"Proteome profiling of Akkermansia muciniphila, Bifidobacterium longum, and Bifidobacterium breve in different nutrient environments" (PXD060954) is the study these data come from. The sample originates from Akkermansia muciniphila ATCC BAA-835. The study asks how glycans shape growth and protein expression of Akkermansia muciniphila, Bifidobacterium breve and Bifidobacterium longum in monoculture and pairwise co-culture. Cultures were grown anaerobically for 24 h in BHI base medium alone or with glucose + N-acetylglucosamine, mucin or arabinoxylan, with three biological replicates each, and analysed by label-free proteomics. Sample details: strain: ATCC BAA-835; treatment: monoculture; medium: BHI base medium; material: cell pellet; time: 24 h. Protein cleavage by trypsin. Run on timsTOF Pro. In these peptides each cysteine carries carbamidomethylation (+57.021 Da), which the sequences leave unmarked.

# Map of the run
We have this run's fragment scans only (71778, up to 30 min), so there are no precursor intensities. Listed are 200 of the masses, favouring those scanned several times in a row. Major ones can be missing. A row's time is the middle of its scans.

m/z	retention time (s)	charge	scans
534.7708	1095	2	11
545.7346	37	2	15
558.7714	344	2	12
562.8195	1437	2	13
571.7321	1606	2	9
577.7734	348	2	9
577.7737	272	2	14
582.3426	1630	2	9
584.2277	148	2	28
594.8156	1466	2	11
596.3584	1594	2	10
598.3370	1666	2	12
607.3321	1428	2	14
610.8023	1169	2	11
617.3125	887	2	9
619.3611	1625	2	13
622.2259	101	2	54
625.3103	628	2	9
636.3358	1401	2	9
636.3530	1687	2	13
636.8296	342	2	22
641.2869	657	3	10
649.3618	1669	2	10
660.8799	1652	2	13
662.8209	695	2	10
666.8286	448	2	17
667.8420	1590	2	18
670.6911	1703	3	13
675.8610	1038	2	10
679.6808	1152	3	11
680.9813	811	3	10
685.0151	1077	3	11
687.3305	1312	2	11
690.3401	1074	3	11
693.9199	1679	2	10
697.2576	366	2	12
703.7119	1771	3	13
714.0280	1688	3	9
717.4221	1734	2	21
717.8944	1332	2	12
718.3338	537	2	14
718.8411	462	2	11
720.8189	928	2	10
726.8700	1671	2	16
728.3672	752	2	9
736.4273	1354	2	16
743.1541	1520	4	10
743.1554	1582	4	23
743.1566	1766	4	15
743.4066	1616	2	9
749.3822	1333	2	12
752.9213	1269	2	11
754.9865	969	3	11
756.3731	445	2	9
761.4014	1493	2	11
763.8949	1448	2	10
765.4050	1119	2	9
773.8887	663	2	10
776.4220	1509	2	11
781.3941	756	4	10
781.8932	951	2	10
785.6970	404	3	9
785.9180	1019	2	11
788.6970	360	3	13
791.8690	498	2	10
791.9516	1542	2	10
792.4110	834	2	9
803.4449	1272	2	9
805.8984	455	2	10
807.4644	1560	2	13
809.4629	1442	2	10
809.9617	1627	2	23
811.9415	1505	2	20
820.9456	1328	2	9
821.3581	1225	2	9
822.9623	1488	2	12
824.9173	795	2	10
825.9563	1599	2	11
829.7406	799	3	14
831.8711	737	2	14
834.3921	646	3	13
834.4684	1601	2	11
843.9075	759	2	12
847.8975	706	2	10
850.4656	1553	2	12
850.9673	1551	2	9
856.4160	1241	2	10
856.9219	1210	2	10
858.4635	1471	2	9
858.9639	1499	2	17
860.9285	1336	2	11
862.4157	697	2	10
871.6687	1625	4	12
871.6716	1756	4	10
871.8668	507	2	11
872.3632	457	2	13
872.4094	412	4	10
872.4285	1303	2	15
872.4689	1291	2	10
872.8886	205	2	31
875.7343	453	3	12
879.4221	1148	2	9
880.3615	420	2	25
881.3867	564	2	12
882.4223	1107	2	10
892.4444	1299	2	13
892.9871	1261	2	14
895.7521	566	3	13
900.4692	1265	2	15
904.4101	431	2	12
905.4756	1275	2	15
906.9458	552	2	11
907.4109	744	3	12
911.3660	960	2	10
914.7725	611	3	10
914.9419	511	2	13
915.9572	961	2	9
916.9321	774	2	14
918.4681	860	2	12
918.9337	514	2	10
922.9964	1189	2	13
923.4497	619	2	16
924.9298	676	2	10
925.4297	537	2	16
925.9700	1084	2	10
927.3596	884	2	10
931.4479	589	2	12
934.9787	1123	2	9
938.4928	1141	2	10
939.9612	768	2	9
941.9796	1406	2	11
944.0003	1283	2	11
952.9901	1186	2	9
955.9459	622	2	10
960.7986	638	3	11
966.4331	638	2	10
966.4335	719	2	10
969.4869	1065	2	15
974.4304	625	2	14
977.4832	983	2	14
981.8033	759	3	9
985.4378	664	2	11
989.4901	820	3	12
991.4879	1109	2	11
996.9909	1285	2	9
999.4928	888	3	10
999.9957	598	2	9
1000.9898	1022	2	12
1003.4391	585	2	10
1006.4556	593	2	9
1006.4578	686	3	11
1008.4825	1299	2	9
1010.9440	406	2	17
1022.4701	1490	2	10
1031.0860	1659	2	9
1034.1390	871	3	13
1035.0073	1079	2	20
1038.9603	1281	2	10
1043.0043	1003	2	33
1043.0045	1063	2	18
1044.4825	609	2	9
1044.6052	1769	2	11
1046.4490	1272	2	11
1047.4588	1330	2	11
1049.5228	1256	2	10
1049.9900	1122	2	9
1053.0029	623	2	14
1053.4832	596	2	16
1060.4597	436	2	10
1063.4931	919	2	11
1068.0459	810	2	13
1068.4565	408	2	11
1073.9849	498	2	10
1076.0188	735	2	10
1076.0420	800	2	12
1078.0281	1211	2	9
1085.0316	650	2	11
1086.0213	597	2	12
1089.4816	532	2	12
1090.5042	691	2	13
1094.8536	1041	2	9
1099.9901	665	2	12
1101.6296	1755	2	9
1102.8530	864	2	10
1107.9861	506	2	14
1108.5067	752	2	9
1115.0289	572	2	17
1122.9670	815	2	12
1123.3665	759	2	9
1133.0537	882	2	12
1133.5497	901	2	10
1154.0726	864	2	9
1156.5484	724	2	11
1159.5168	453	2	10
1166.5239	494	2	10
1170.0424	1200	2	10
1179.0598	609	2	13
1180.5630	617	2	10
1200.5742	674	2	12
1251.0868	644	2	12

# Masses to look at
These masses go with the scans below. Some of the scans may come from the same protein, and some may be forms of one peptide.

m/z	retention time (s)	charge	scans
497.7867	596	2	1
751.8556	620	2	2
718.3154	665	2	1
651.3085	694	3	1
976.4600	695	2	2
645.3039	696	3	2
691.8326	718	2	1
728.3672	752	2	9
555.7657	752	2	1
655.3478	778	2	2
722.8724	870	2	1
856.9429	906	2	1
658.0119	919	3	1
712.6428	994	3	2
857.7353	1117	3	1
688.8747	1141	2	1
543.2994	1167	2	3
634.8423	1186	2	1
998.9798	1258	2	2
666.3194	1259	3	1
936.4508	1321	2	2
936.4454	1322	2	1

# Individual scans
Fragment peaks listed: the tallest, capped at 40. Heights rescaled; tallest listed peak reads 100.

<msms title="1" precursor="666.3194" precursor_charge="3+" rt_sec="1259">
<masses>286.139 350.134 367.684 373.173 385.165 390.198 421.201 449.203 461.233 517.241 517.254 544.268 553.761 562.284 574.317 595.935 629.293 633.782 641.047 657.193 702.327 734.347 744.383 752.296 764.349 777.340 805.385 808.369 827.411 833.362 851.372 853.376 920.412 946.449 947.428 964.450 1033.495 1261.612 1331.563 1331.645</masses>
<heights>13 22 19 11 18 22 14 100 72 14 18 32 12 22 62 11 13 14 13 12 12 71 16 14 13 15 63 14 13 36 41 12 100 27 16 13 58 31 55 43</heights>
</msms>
Likeliest peptide: VADYISDSILDACLAQDK, near certain, 99%
Explained peaks: b4 449.203, y8 920.412, y4 461.233, y6 734.347, y7 805.385, y5 574.317, y9 1033.495, b8 851.372, b8-H2O 833.362, b5-H2O 544.268, b9-H2O 946.449, b5 562.284, int. ADY 350.134, y3 390.198, y6++ 367.684, y9++ 517.254, b9 964.450, b3 286.139, b7 764.349, y3-NH3 373.173

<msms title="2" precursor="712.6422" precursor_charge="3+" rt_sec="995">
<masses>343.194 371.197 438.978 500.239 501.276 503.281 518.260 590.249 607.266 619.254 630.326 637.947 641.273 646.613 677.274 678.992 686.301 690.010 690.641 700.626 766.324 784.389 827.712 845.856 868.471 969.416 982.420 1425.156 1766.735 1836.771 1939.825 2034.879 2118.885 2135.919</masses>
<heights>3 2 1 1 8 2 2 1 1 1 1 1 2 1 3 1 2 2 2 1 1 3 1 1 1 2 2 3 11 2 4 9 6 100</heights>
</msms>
Likeliest peptide: TPTAFSCGFMHDPADPATGR, near certain, 99%
Explained peaks: parent 2135.919, y19 2034.879, y5 501.276, y8 784.389, a4 343.194, y17 1836.771, b9 969.416, y13++ 686.301, b4 371.197, b5 518.260, y18+++ 646.613, y14++ 766.324, b11++ 619.254

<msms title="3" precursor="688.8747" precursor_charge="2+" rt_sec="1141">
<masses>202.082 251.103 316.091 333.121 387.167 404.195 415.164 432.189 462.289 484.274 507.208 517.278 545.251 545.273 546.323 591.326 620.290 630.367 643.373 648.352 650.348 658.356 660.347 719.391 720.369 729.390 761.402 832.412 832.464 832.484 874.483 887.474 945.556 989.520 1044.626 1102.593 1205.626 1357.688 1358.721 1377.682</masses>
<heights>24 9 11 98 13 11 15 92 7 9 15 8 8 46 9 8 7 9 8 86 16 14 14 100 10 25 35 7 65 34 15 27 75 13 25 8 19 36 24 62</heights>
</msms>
Likeliest peptide: SNMVIIAGELTTK, near certain, 99%
Explained peaks: y7 719.391, b3 333.121, b4 432.189, y6 648.352, y9 945.556, b5 545.273, y10 1044.626, b7 729.390, b2 202.082, b4-NH3 415.164, b6 658.356, a4 404.195, b3-NH3 316.091, a5 517.278, y5 591.326, y4 462.289

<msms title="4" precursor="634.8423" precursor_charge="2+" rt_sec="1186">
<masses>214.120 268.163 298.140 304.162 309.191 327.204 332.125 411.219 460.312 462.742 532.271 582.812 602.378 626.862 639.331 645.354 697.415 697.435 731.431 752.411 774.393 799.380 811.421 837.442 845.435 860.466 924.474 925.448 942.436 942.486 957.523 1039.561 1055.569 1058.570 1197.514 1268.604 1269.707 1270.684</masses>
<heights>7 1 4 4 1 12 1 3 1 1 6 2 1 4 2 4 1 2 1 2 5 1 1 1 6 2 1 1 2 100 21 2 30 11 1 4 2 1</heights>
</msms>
Likeliest peptide: NVLPAELLDER, near certain, 99%
Explained peaks: y8 942.486, y9 1055.569, b3 327.204, b2 214.120, y7 845.435, y4 532.271, y6 774.393, y5 645.354, y2 304.162, int. PAE 298.140, int. PAELLD 639.331, b3-H2O 309.191, y8-H2O 924.474, y8-H2O++ 462.742

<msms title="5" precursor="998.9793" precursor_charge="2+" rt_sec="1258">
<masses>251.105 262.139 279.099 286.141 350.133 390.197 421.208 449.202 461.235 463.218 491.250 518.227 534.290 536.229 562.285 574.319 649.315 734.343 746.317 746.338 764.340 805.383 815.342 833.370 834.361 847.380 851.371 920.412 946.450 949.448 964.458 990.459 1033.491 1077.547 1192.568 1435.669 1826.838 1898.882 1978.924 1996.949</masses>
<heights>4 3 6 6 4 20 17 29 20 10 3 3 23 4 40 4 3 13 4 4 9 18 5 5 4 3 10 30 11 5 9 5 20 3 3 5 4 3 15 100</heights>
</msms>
Same neutral mass as scan 1, in a different charge state and at about the same time. Recurring here: that scan's b9, y3, y4, y5, y6, y7, y8 and y9.
Likeliest peptide: VADYISDSILDACLAQDK, near certain, 99%
Explained peaks: parent 1996.949, b5 562.285, y8 920.412, b4 449.202, a5 534.290, y9 1033.491, y4 461.235, y3 390.197, y7 805.383, a4 421.208, y6 734.343, b9-H2O 946.450, int. ADYI 463.218, b8 851.371, b7 764.340, b9 964.458, b3 286.141, int. DY 279.099, y13 1435.669, parent-NH3++ 990.459, b8-H2O 833.370, y17++ 949.448, y16 1826.838, b7-H2O 746.338, int. ADY 350.133, y5 574.319, b6 649.315, b10 1077.547, b11 1192.568, y2 262.139

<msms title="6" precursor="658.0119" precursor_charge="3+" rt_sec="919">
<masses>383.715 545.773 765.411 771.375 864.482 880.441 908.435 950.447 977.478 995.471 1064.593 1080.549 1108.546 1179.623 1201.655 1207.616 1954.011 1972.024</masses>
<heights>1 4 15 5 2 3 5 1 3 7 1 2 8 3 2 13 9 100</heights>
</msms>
Likeliest peptide: TRPWTEHSLVPVYSATK, very likely, 90%
Explained peaks: parent 1972.024, y7 765.411, b10 1207.616, b9 1108.546, b8 995.471, b7 908.435, b6 771.375, b9-H2O++ 545.773, a10 1179.623, a7 880.441, a9 1080.549, y8 864.482, y11 1201.655, y10 1064.593

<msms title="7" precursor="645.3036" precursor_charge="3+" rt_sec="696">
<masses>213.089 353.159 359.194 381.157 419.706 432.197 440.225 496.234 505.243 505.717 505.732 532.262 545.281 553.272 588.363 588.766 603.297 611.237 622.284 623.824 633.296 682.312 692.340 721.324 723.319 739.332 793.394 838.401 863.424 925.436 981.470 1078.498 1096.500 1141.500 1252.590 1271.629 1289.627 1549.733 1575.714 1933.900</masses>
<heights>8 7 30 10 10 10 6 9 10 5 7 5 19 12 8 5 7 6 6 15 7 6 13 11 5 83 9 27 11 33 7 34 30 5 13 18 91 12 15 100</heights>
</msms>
Likeliest peptide: NT[Dehydrated]PHIFTSESVGEGHPDK, very likely, 85%
Explained peaks: parent 1933.900, y7 739.332, b10-H2O 1078.498, y9 925.436, b10 1096.500, y3 359.194, y8 838.401, b5 545.281, b15 1575.714, b12 1252.590, b6 692.340, y5 553.272, y7-H2O 721.324, b9++ 505.243, y8++ 419.706, b4 432.197, b7 793.394, b9-H2O++ 496.234, y6 682.312, y11 1141.500

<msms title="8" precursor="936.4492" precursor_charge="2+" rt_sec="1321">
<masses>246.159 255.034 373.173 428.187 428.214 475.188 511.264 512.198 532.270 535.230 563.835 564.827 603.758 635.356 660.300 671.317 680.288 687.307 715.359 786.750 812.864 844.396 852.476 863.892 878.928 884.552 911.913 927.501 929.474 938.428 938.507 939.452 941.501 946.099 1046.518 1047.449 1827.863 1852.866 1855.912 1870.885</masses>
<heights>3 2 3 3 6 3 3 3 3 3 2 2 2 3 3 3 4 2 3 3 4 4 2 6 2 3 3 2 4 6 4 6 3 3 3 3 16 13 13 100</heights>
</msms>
Likeliest peptide: GMAQFYQACLGLDELR, toss-up, 45%
Explained peaks: b6-H2O 680.288, y4 532.270, y9 1046.518, b5 535.230

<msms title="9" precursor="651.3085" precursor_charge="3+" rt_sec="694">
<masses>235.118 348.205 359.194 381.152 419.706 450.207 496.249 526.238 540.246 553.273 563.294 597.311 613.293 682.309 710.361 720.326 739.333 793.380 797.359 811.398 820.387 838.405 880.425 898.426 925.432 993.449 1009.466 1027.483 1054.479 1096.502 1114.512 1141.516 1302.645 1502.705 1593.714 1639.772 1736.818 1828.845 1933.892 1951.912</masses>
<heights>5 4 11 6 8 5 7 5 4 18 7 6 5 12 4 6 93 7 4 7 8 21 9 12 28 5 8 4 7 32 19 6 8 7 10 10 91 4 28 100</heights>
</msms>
Relative to scan 7, the neutral mass is about 18.01 Da heavier. Recurring here: that scan's y3, y5, y6, y7, y8, y8++, y9 and y11. Moved by the same mass: that scan's b4 to 450.207, b5 to 563.294, b6 to 710.361, b7 to 811.398, b10 to 1114.512.
Likeliest peptide: NTPHIFTSESVGEGHPDK, near certain, 99%
Explained peaks: parent 1951.912, y7 739.333, y16 1736.818, b10-H2O 1096.502, y9 925.432, y8 838.405, b10 1114.512, y5 553.273, y6 682.309, b8 898.426, y3 359.194, y15 1639.772, b15 1593.714, b8-H2O 880.425, y8++ 419.706, y15++ 820.387, b9-H2O 1009.466, b5 563.294, y10 1054.479, b7 811.398, y14 1502.705, y4 496.249, y11 1141.516, b14-NH3++ 720.326, int. GEGH 381.152, int. PH 235.118, y17+++ 613.293, b4 450.207, b15++ 797.359, b9 1027.483, b6 710.361, int. PHI 348.205

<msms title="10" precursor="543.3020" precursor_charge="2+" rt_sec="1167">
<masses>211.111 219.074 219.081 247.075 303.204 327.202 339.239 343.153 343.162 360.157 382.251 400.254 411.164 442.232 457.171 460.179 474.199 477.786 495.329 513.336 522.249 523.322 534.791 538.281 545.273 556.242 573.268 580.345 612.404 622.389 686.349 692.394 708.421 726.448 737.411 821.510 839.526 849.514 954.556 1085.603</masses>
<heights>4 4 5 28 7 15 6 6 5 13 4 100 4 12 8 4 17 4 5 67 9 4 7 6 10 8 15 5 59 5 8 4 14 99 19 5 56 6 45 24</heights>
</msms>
Likeliest peptide: MDLNVLPGVK, near certain, 99%
Explained peaks: y4 400.254, y7 726.448, y5 513.336, y6 612.404, y8 839.526, y9 954.556, b2 247.075, parent 1085.603, b4 474.199, b5 573.268, int. LNV 327.202, b3 360.157, a5 545.273, b5-NH3 556.242, b4-NH3 457.171, b6 686.349, y3 303.204, parent-NH3++ 534.791, a2 219.081, int. DLN 343.162, y9++ 477.786

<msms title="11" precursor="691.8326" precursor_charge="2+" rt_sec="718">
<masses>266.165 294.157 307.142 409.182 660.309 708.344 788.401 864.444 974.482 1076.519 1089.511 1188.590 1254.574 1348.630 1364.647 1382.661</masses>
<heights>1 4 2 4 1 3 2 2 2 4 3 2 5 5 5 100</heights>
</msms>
Likeliest peptide: GHVDWLRPDCK, near certain, 99%
Explained peaks: parent 1382.661, b4 409.182, b9 1076.519, b3 294.157, y8 1089.511, b6 708.344, y2 307.142, y6 788.401, y7 974.482, b7 864.444

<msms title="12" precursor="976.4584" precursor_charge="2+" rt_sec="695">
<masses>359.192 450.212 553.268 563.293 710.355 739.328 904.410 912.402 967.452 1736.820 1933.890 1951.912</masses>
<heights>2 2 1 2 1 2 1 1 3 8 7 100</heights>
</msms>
Same neutral mass as scan 9, in a different charge state and at about the same time. Shared peaks include that scan's b4, b5, b6, y3, y5, y7 and y16.
Likeliest peptide: NTPHIFTSESVGEGHPDK, very likely, 90%
Explained peaks: parent 1951.912, y16 1736.820, parent-H2O++ 967.452, y3 359.192, b5 563.293, y7 739.328, b4 450.212, b6 710.355, y5 553.268

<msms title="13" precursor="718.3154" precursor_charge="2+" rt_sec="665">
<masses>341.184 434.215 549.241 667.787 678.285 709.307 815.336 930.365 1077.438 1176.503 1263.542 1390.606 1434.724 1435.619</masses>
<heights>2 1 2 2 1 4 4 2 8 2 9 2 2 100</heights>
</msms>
Likeliest peptide: TASVFDHEDCVR, near certain, 99%
Explained peaks: parent 1435.619, y10 1263.542, y8 1077.438, parent-H2O++ 709.307, y6 815.336, y11++ 667.787, y9 1176.503, y7 930.365, b4-H2O 341.184, y4 549.241, y5 678.285, y3 434.215

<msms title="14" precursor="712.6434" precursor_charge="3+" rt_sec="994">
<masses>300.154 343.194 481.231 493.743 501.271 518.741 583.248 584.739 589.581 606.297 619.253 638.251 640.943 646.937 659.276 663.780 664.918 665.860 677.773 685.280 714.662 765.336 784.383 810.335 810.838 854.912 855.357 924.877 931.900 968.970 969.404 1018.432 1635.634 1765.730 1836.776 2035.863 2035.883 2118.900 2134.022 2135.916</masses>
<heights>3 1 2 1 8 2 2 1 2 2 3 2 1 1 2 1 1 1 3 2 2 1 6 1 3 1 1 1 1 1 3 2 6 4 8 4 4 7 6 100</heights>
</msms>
Same precursor as scan 2 and at about the same time. The peaks in common include scan 2's b9, b11++, y5, y8 and y17.
Likeliest peptide: TPTAFSCGFMHDPADPATGR, very likely, 90%
Explained peaks: parent 2135.916, y17 1836.776, y5 501.271, y8 784.383, b15 1635.634, y16 1765.730, b9 969.404, b11++ 619.253, b3 300.154, y10++ 518.741, b7 765.336

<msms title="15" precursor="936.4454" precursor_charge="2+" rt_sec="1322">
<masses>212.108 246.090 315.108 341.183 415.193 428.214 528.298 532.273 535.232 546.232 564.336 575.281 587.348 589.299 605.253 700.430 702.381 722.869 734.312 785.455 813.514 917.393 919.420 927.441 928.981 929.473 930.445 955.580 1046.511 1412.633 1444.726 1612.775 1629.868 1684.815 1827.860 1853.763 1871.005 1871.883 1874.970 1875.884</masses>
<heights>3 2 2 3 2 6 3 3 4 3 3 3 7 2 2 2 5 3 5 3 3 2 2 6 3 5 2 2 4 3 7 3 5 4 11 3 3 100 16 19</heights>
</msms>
Likeliest peptide: GMAQFYQACLGLDELR, very likely, 90%
Explained peaks: parent 1871.883, parent-H2O++ 927.441, y6 702.381, y9 1046.511, b5 535.232, y13 1612.775, y4 532.273

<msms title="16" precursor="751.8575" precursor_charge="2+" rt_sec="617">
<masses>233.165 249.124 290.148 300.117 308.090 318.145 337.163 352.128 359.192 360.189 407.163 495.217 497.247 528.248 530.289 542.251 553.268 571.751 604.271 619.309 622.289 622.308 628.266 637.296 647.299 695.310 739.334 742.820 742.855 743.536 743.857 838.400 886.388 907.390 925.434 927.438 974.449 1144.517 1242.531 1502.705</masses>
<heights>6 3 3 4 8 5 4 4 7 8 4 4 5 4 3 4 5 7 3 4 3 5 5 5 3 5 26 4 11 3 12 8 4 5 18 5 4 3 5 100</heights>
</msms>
Against scan 12, the neutral mass is about 449.20 Da lighter. Recurring here: that scan's y3, y5 and y7.
Likeliest peptide: IFTSESVGEGHPDK, very likely, 90%
Explained peaks: parent 1502.705, y7 739.334, y9 925.434, parent-H2O++ 742.855, y8 838.400, y3 359.192, a2 233.165, y5 553.268, y13++ 695.310, y12 1242.531, int. GHPD 407.163, b11 1144.517, b6-H2O 647.299

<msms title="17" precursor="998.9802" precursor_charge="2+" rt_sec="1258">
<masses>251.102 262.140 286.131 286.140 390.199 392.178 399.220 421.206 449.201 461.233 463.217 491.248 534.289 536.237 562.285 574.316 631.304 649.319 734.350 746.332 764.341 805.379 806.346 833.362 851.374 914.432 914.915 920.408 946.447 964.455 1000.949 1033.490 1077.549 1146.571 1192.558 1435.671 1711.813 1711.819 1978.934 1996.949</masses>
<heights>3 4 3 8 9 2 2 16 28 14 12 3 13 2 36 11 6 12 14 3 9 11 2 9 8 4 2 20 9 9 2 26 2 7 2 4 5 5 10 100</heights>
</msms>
The same precursor as scan 5 and at about the same time. The peaks in common include that scan's y3, y4, y5, y6, y7, y8, y9 and y13.
Likeliest peptide: VADYISDSILDACLAQDK, near certain, 99%
Explained peaks: parent 1996.949, b5 562.285, b4 449.201, y9 1033.490, y8 920.408, a4 421.206, y6 734.350, y4 461.233, a5 534.289, b6 649.319, int. ADYI 463.217, y5 574.316, y7 805.379, y3 390.199, b9-H2O 946.447, b7 764.341, b9 964.455, b8-H2O 833.362, b3 286.140, b8 851.374, y10 1146.571, b6-H2O 631.304, y15 1711.819, y13 1435.671, y2 262.140, b7-H2O 746.332, b11 1192.558, b10 1077.549, int. DYI 392.178

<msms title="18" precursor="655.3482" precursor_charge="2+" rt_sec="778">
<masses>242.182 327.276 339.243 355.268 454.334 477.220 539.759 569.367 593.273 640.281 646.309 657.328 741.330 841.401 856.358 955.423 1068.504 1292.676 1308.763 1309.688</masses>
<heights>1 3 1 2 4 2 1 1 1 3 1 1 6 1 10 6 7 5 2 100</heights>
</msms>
Likeliest peptide: KIIVDTYGGMGR, near certain, 99%
Explained peaks: parent 1309.688, y8 856.358, y10 1068.504, y7 741.330, y9 955.423, b4 454.334, a3 327.276, y6 640.281, y5 477.220, b3 355.268, b5 569.367, b2 242.182

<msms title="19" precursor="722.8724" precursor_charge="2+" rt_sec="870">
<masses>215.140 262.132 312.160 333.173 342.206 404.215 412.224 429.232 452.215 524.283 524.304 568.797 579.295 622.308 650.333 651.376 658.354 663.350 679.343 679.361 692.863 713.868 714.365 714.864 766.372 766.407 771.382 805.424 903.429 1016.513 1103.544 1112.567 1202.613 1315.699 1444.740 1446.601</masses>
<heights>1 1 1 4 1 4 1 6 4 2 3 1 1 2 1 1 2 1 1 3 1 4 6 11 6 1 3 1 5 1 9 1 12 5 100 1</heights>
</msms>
Likeliest peptide: EIVSLHSGFAAADK, near certain, 99%
Explained peaks: parent 1444.740, y12 1202.613, y11 1103.544, b4 429.232, y8 766.372, parent-NH3++ 714.365, y13 1315.699, y9 903.429, parent-H2O++ 713.868, y3 333.173, y4 404.215, y9++ 452.215, b5-H2O 524.304, y13++ 658.354, y6 622.308, a2 215.140, y10 1016.513, b8++ 412.224, b11 1112.567, b3 342.206, b7 766.407, b8-H2O 805.424, y7 679.343

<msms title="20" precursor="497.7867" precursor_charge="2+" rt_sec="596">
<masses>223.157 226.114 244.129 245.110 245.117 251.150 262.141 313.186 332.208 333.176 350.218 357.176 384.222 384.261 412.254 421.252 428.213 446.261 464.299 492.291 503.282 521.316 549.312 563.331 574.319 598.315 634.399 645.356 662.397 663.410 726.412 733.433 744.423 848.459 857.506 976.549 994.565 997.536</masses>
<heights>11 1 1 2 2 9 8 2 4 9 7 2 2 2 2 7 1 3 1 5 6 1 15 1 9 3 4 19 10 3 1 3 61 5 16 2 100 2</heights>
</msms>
Likeliest peptide: HIVAAGLADK, near certain, 99%
Explained peaks: parent 994.565, y8 744.423, y7 645.356, y9 857.506, b6 549.312, a2 223.157, b7 662.397, y3 333.176, b2 251.150, y6 574.319, y2 262.141, b3 350.218, b4 421.252, y5 503.282, b5 492.291, b9 848.459, a7 634.399, b3-H2O 332.208, y4 446.261, b8 733.433, y2-NH3 245.110, int. AAGL 313.186, int. GLAD 357.176, y8-H2O 726.412, a6 521.316, y2-H2O 244.129, a5 464.299

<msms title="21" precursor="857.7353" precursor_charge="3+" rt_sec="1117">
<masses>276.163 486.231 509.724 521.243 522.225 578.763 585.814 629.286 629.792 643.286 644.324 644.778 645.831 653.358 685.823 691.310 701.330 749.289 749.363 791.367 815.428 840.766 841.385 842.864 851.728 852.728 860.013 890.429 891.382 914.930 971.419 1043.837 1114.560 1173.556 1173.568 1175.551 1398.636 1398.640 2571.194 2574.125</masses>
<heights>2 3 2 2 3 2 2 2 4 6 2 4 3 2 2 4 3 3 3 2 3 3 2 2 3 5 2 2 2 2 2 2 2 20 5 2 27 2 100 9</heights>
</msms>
Likeliest peptide: TTHYGHFTNPELPWEQLDETR, very likely, 90%
Explained peaks: parent 2571.194, y9 1173.556, b11++ 643.286, b12-NH3++ 691.310, parent-H2O+++ 851.728, y7 890.429, b14++ 841.385, b10++ 578.763, y2 276.163, b12 1398.640

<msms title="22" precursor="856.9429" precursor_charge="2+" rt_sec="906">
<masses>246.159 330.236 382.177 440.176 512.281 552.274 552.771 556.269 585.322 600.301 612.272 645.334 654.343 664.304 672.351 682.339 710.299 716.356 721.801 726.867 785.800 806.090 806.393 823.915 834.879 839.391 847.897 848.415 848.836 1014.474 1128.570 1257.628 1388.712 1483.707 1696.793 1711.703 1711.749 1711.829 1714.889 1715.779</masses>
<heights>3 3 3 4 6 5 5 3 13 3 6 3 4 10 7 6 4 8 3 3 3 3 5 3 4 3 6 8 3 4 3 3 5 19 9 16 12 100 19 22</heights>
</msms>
Likeliest peptide: LLTEQSPDIAQGVDAR, likely, 80%
Explained peaks: b5 585.322, y7 716.356, parent-NH3++ 848.415, b6 672.351, b6-H2O 654.343, y6 645.334, y11 1128.570, y2 246.159, y11-NH3++ 556.269

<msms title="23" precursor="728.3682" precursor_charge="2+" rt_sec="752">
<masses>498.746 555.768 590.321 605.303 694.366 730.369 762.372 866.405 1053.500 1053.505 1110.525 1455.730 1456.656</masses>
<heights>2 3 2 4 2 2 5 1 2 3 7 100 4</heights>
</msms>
Likeliest peptide: FVVGGPHGDSGLTGR, very likely, 90%
Explained peaks: parent 1455.730, y12 1110.525, y8 762.372, y13++ 605.303, y11 1053.505, y12++ 555.768, y6 590.321, b7 694.366, y10++ 498.746, b9 866.405

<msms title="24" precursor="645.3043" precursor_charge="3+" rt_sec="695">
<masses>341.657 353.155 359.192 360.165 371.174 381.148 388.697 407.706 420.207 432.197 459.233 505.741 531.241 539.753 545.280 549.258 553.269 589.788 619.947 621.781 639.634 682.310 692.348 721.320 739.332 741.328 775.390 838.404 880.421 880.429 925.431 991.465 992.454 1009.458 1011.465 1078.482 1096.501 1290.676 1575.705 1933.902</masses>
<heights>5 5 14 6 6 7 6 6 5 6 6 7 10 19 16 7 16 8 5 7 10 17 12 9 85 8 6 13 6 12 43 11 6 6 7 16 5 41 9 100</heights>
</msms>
The same precursor as scan 7 and at about the same time. The peaks in common include that scan's b10, b15, y3, y5, y6, y7, y8 and y9.
Likeliest peptide: NT[Dehydrated]PHIFTSESVGEGHPDK, very likely, 85%
Explained peaks: parent 1933.902, y7 739.332, y9 925.431, b10-H2O++ 539.753, y6 682.310, b5 545.280, y5 553.269, b10-H2O 1078.482, y3 359.192, y8 838.404, b8 880.429, b6 692.348, b9-H2O 991.465, parent-NH3+++ 639.634, b15 1575.705, y7-H2O 721.320, int. GEGH 381.148, y12++ 621.781, b9 1009.458, b9-NH3 992.454, b7-H2O 775.390, b4 432.197, y6++ 341.657, b10 1096.501

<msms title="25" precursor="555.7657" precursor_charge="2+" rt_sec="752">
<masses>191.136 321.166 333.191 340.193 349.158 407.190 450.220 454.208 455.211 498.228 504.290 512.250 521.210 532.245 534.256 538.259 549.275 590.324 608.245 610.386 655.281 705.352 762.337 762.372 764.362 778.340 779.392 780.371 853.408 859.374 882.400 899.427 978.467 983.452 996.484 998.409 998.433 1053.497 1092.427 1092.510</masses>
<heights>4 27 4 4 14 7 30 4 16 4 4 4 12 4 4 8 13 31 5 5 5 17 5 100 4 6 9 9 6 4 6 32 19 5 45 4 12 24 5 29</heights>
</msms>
Against scan 23, the neutral mass is about 345.20 Da lighter. Recurring here: scan 23's y6, y8 and y11. Moved by the same mass: scan 23's b7 to 349.158 (b4 here), b9 to 521.210 (b6 here).
Likeliest peptide: GGPHGDSGLTGR, near certain, 99%
Explained peaks: y8 762.372, y10 996.484, y9 899.427, y6 590.324, y9++ 450.220, a4 321.166, y11 1053.497, y10-H2O 978.467, y7 705.352, b4 349.158, b6 521.210, y9-NH3 882.400, b9 778.340, b7 608.245, y3 333.191

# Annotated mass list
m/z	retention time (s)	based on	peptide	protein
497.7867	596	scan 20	HIVAAGLADK	metK
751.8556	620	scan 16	IFTSESVGEGHPDK	metK
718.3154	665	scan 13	TASVFDHEDCVR	Beta-lactamase (B2ULQ7)
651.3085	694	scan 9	NTPHIFTSESVGEGHPDK	metK
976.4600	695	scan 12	NTPHIFTSESVGEGHPDK	metK
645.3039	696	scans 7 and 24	NT[Dehydrated]PHIFTSESVGEGHPDK	metK
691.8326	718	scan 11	GHVDWLRPDCK	metK
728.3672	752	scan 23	FVVGGPHGDSGLTGR	metK
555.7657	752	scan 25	GGPHGDSGLTGR	metK
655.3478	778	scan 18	KIIVDTYGGMGR	metK
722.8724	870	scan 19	EIVSLHSGFAAADK	Beta-lactamase (B2ULQ7)
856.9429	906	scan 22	LLTEQSPDIAQGVDAR (uncertain)	metK, if the peptide is right
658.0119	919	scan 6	TRPWTEHSLVPVYSATK	Beta-lactamase (B2ULQ7)
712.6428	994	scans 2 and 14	TPTAFSCGFMHDPADPATGR	Beta-lactamase (B2ULQ7)
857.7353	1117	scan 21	TTHYGHFTNPELPWEQLDETR	metK
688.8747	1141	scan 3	SNMVIIAGELTTK	metK
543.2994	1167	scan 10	MDLNVLPGVK	Beta-lactamase (B2ULQ7)
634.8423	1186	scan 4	NVLPAELLDER	metK
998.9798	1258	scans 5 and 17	VADYISDSILDACLAQDK	metK
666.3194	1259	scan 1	VADYISDSILDACLAQDK	metK
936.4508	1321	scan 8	GMAQFYQACLGLDELR (only a guess)	Beta-lactamase (B2ULQ7), if the peptide is right
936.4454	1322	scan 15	GMAQFYQACLGLDELR	Beta-lactamase (B2ULQ7)

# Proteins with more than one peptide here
- Scans 1, 3, 4, 5, 7, 9, 11, 12, 16, 17, 18, 20, 21, 23, 24 and 25: 11 peptides of S-adenosylmethionine synthase (metK, B2UR09). These scans cover residues 4-39, 51-63, 166-176, 220-230, 241-267, 295-304 and 365-385 of its 394 residues. Scan 22 may belong here too.
- Scans 2, 6, 10, 13, 14, 15 and 19: 6 peptides of Beta-lactamase (Amuc_0106, B2ULQ7). These scans cover residues 33-63, 115-126, 256-271, 295-314 and 352-361 of its 378 residues. Scan 8 may belong here too.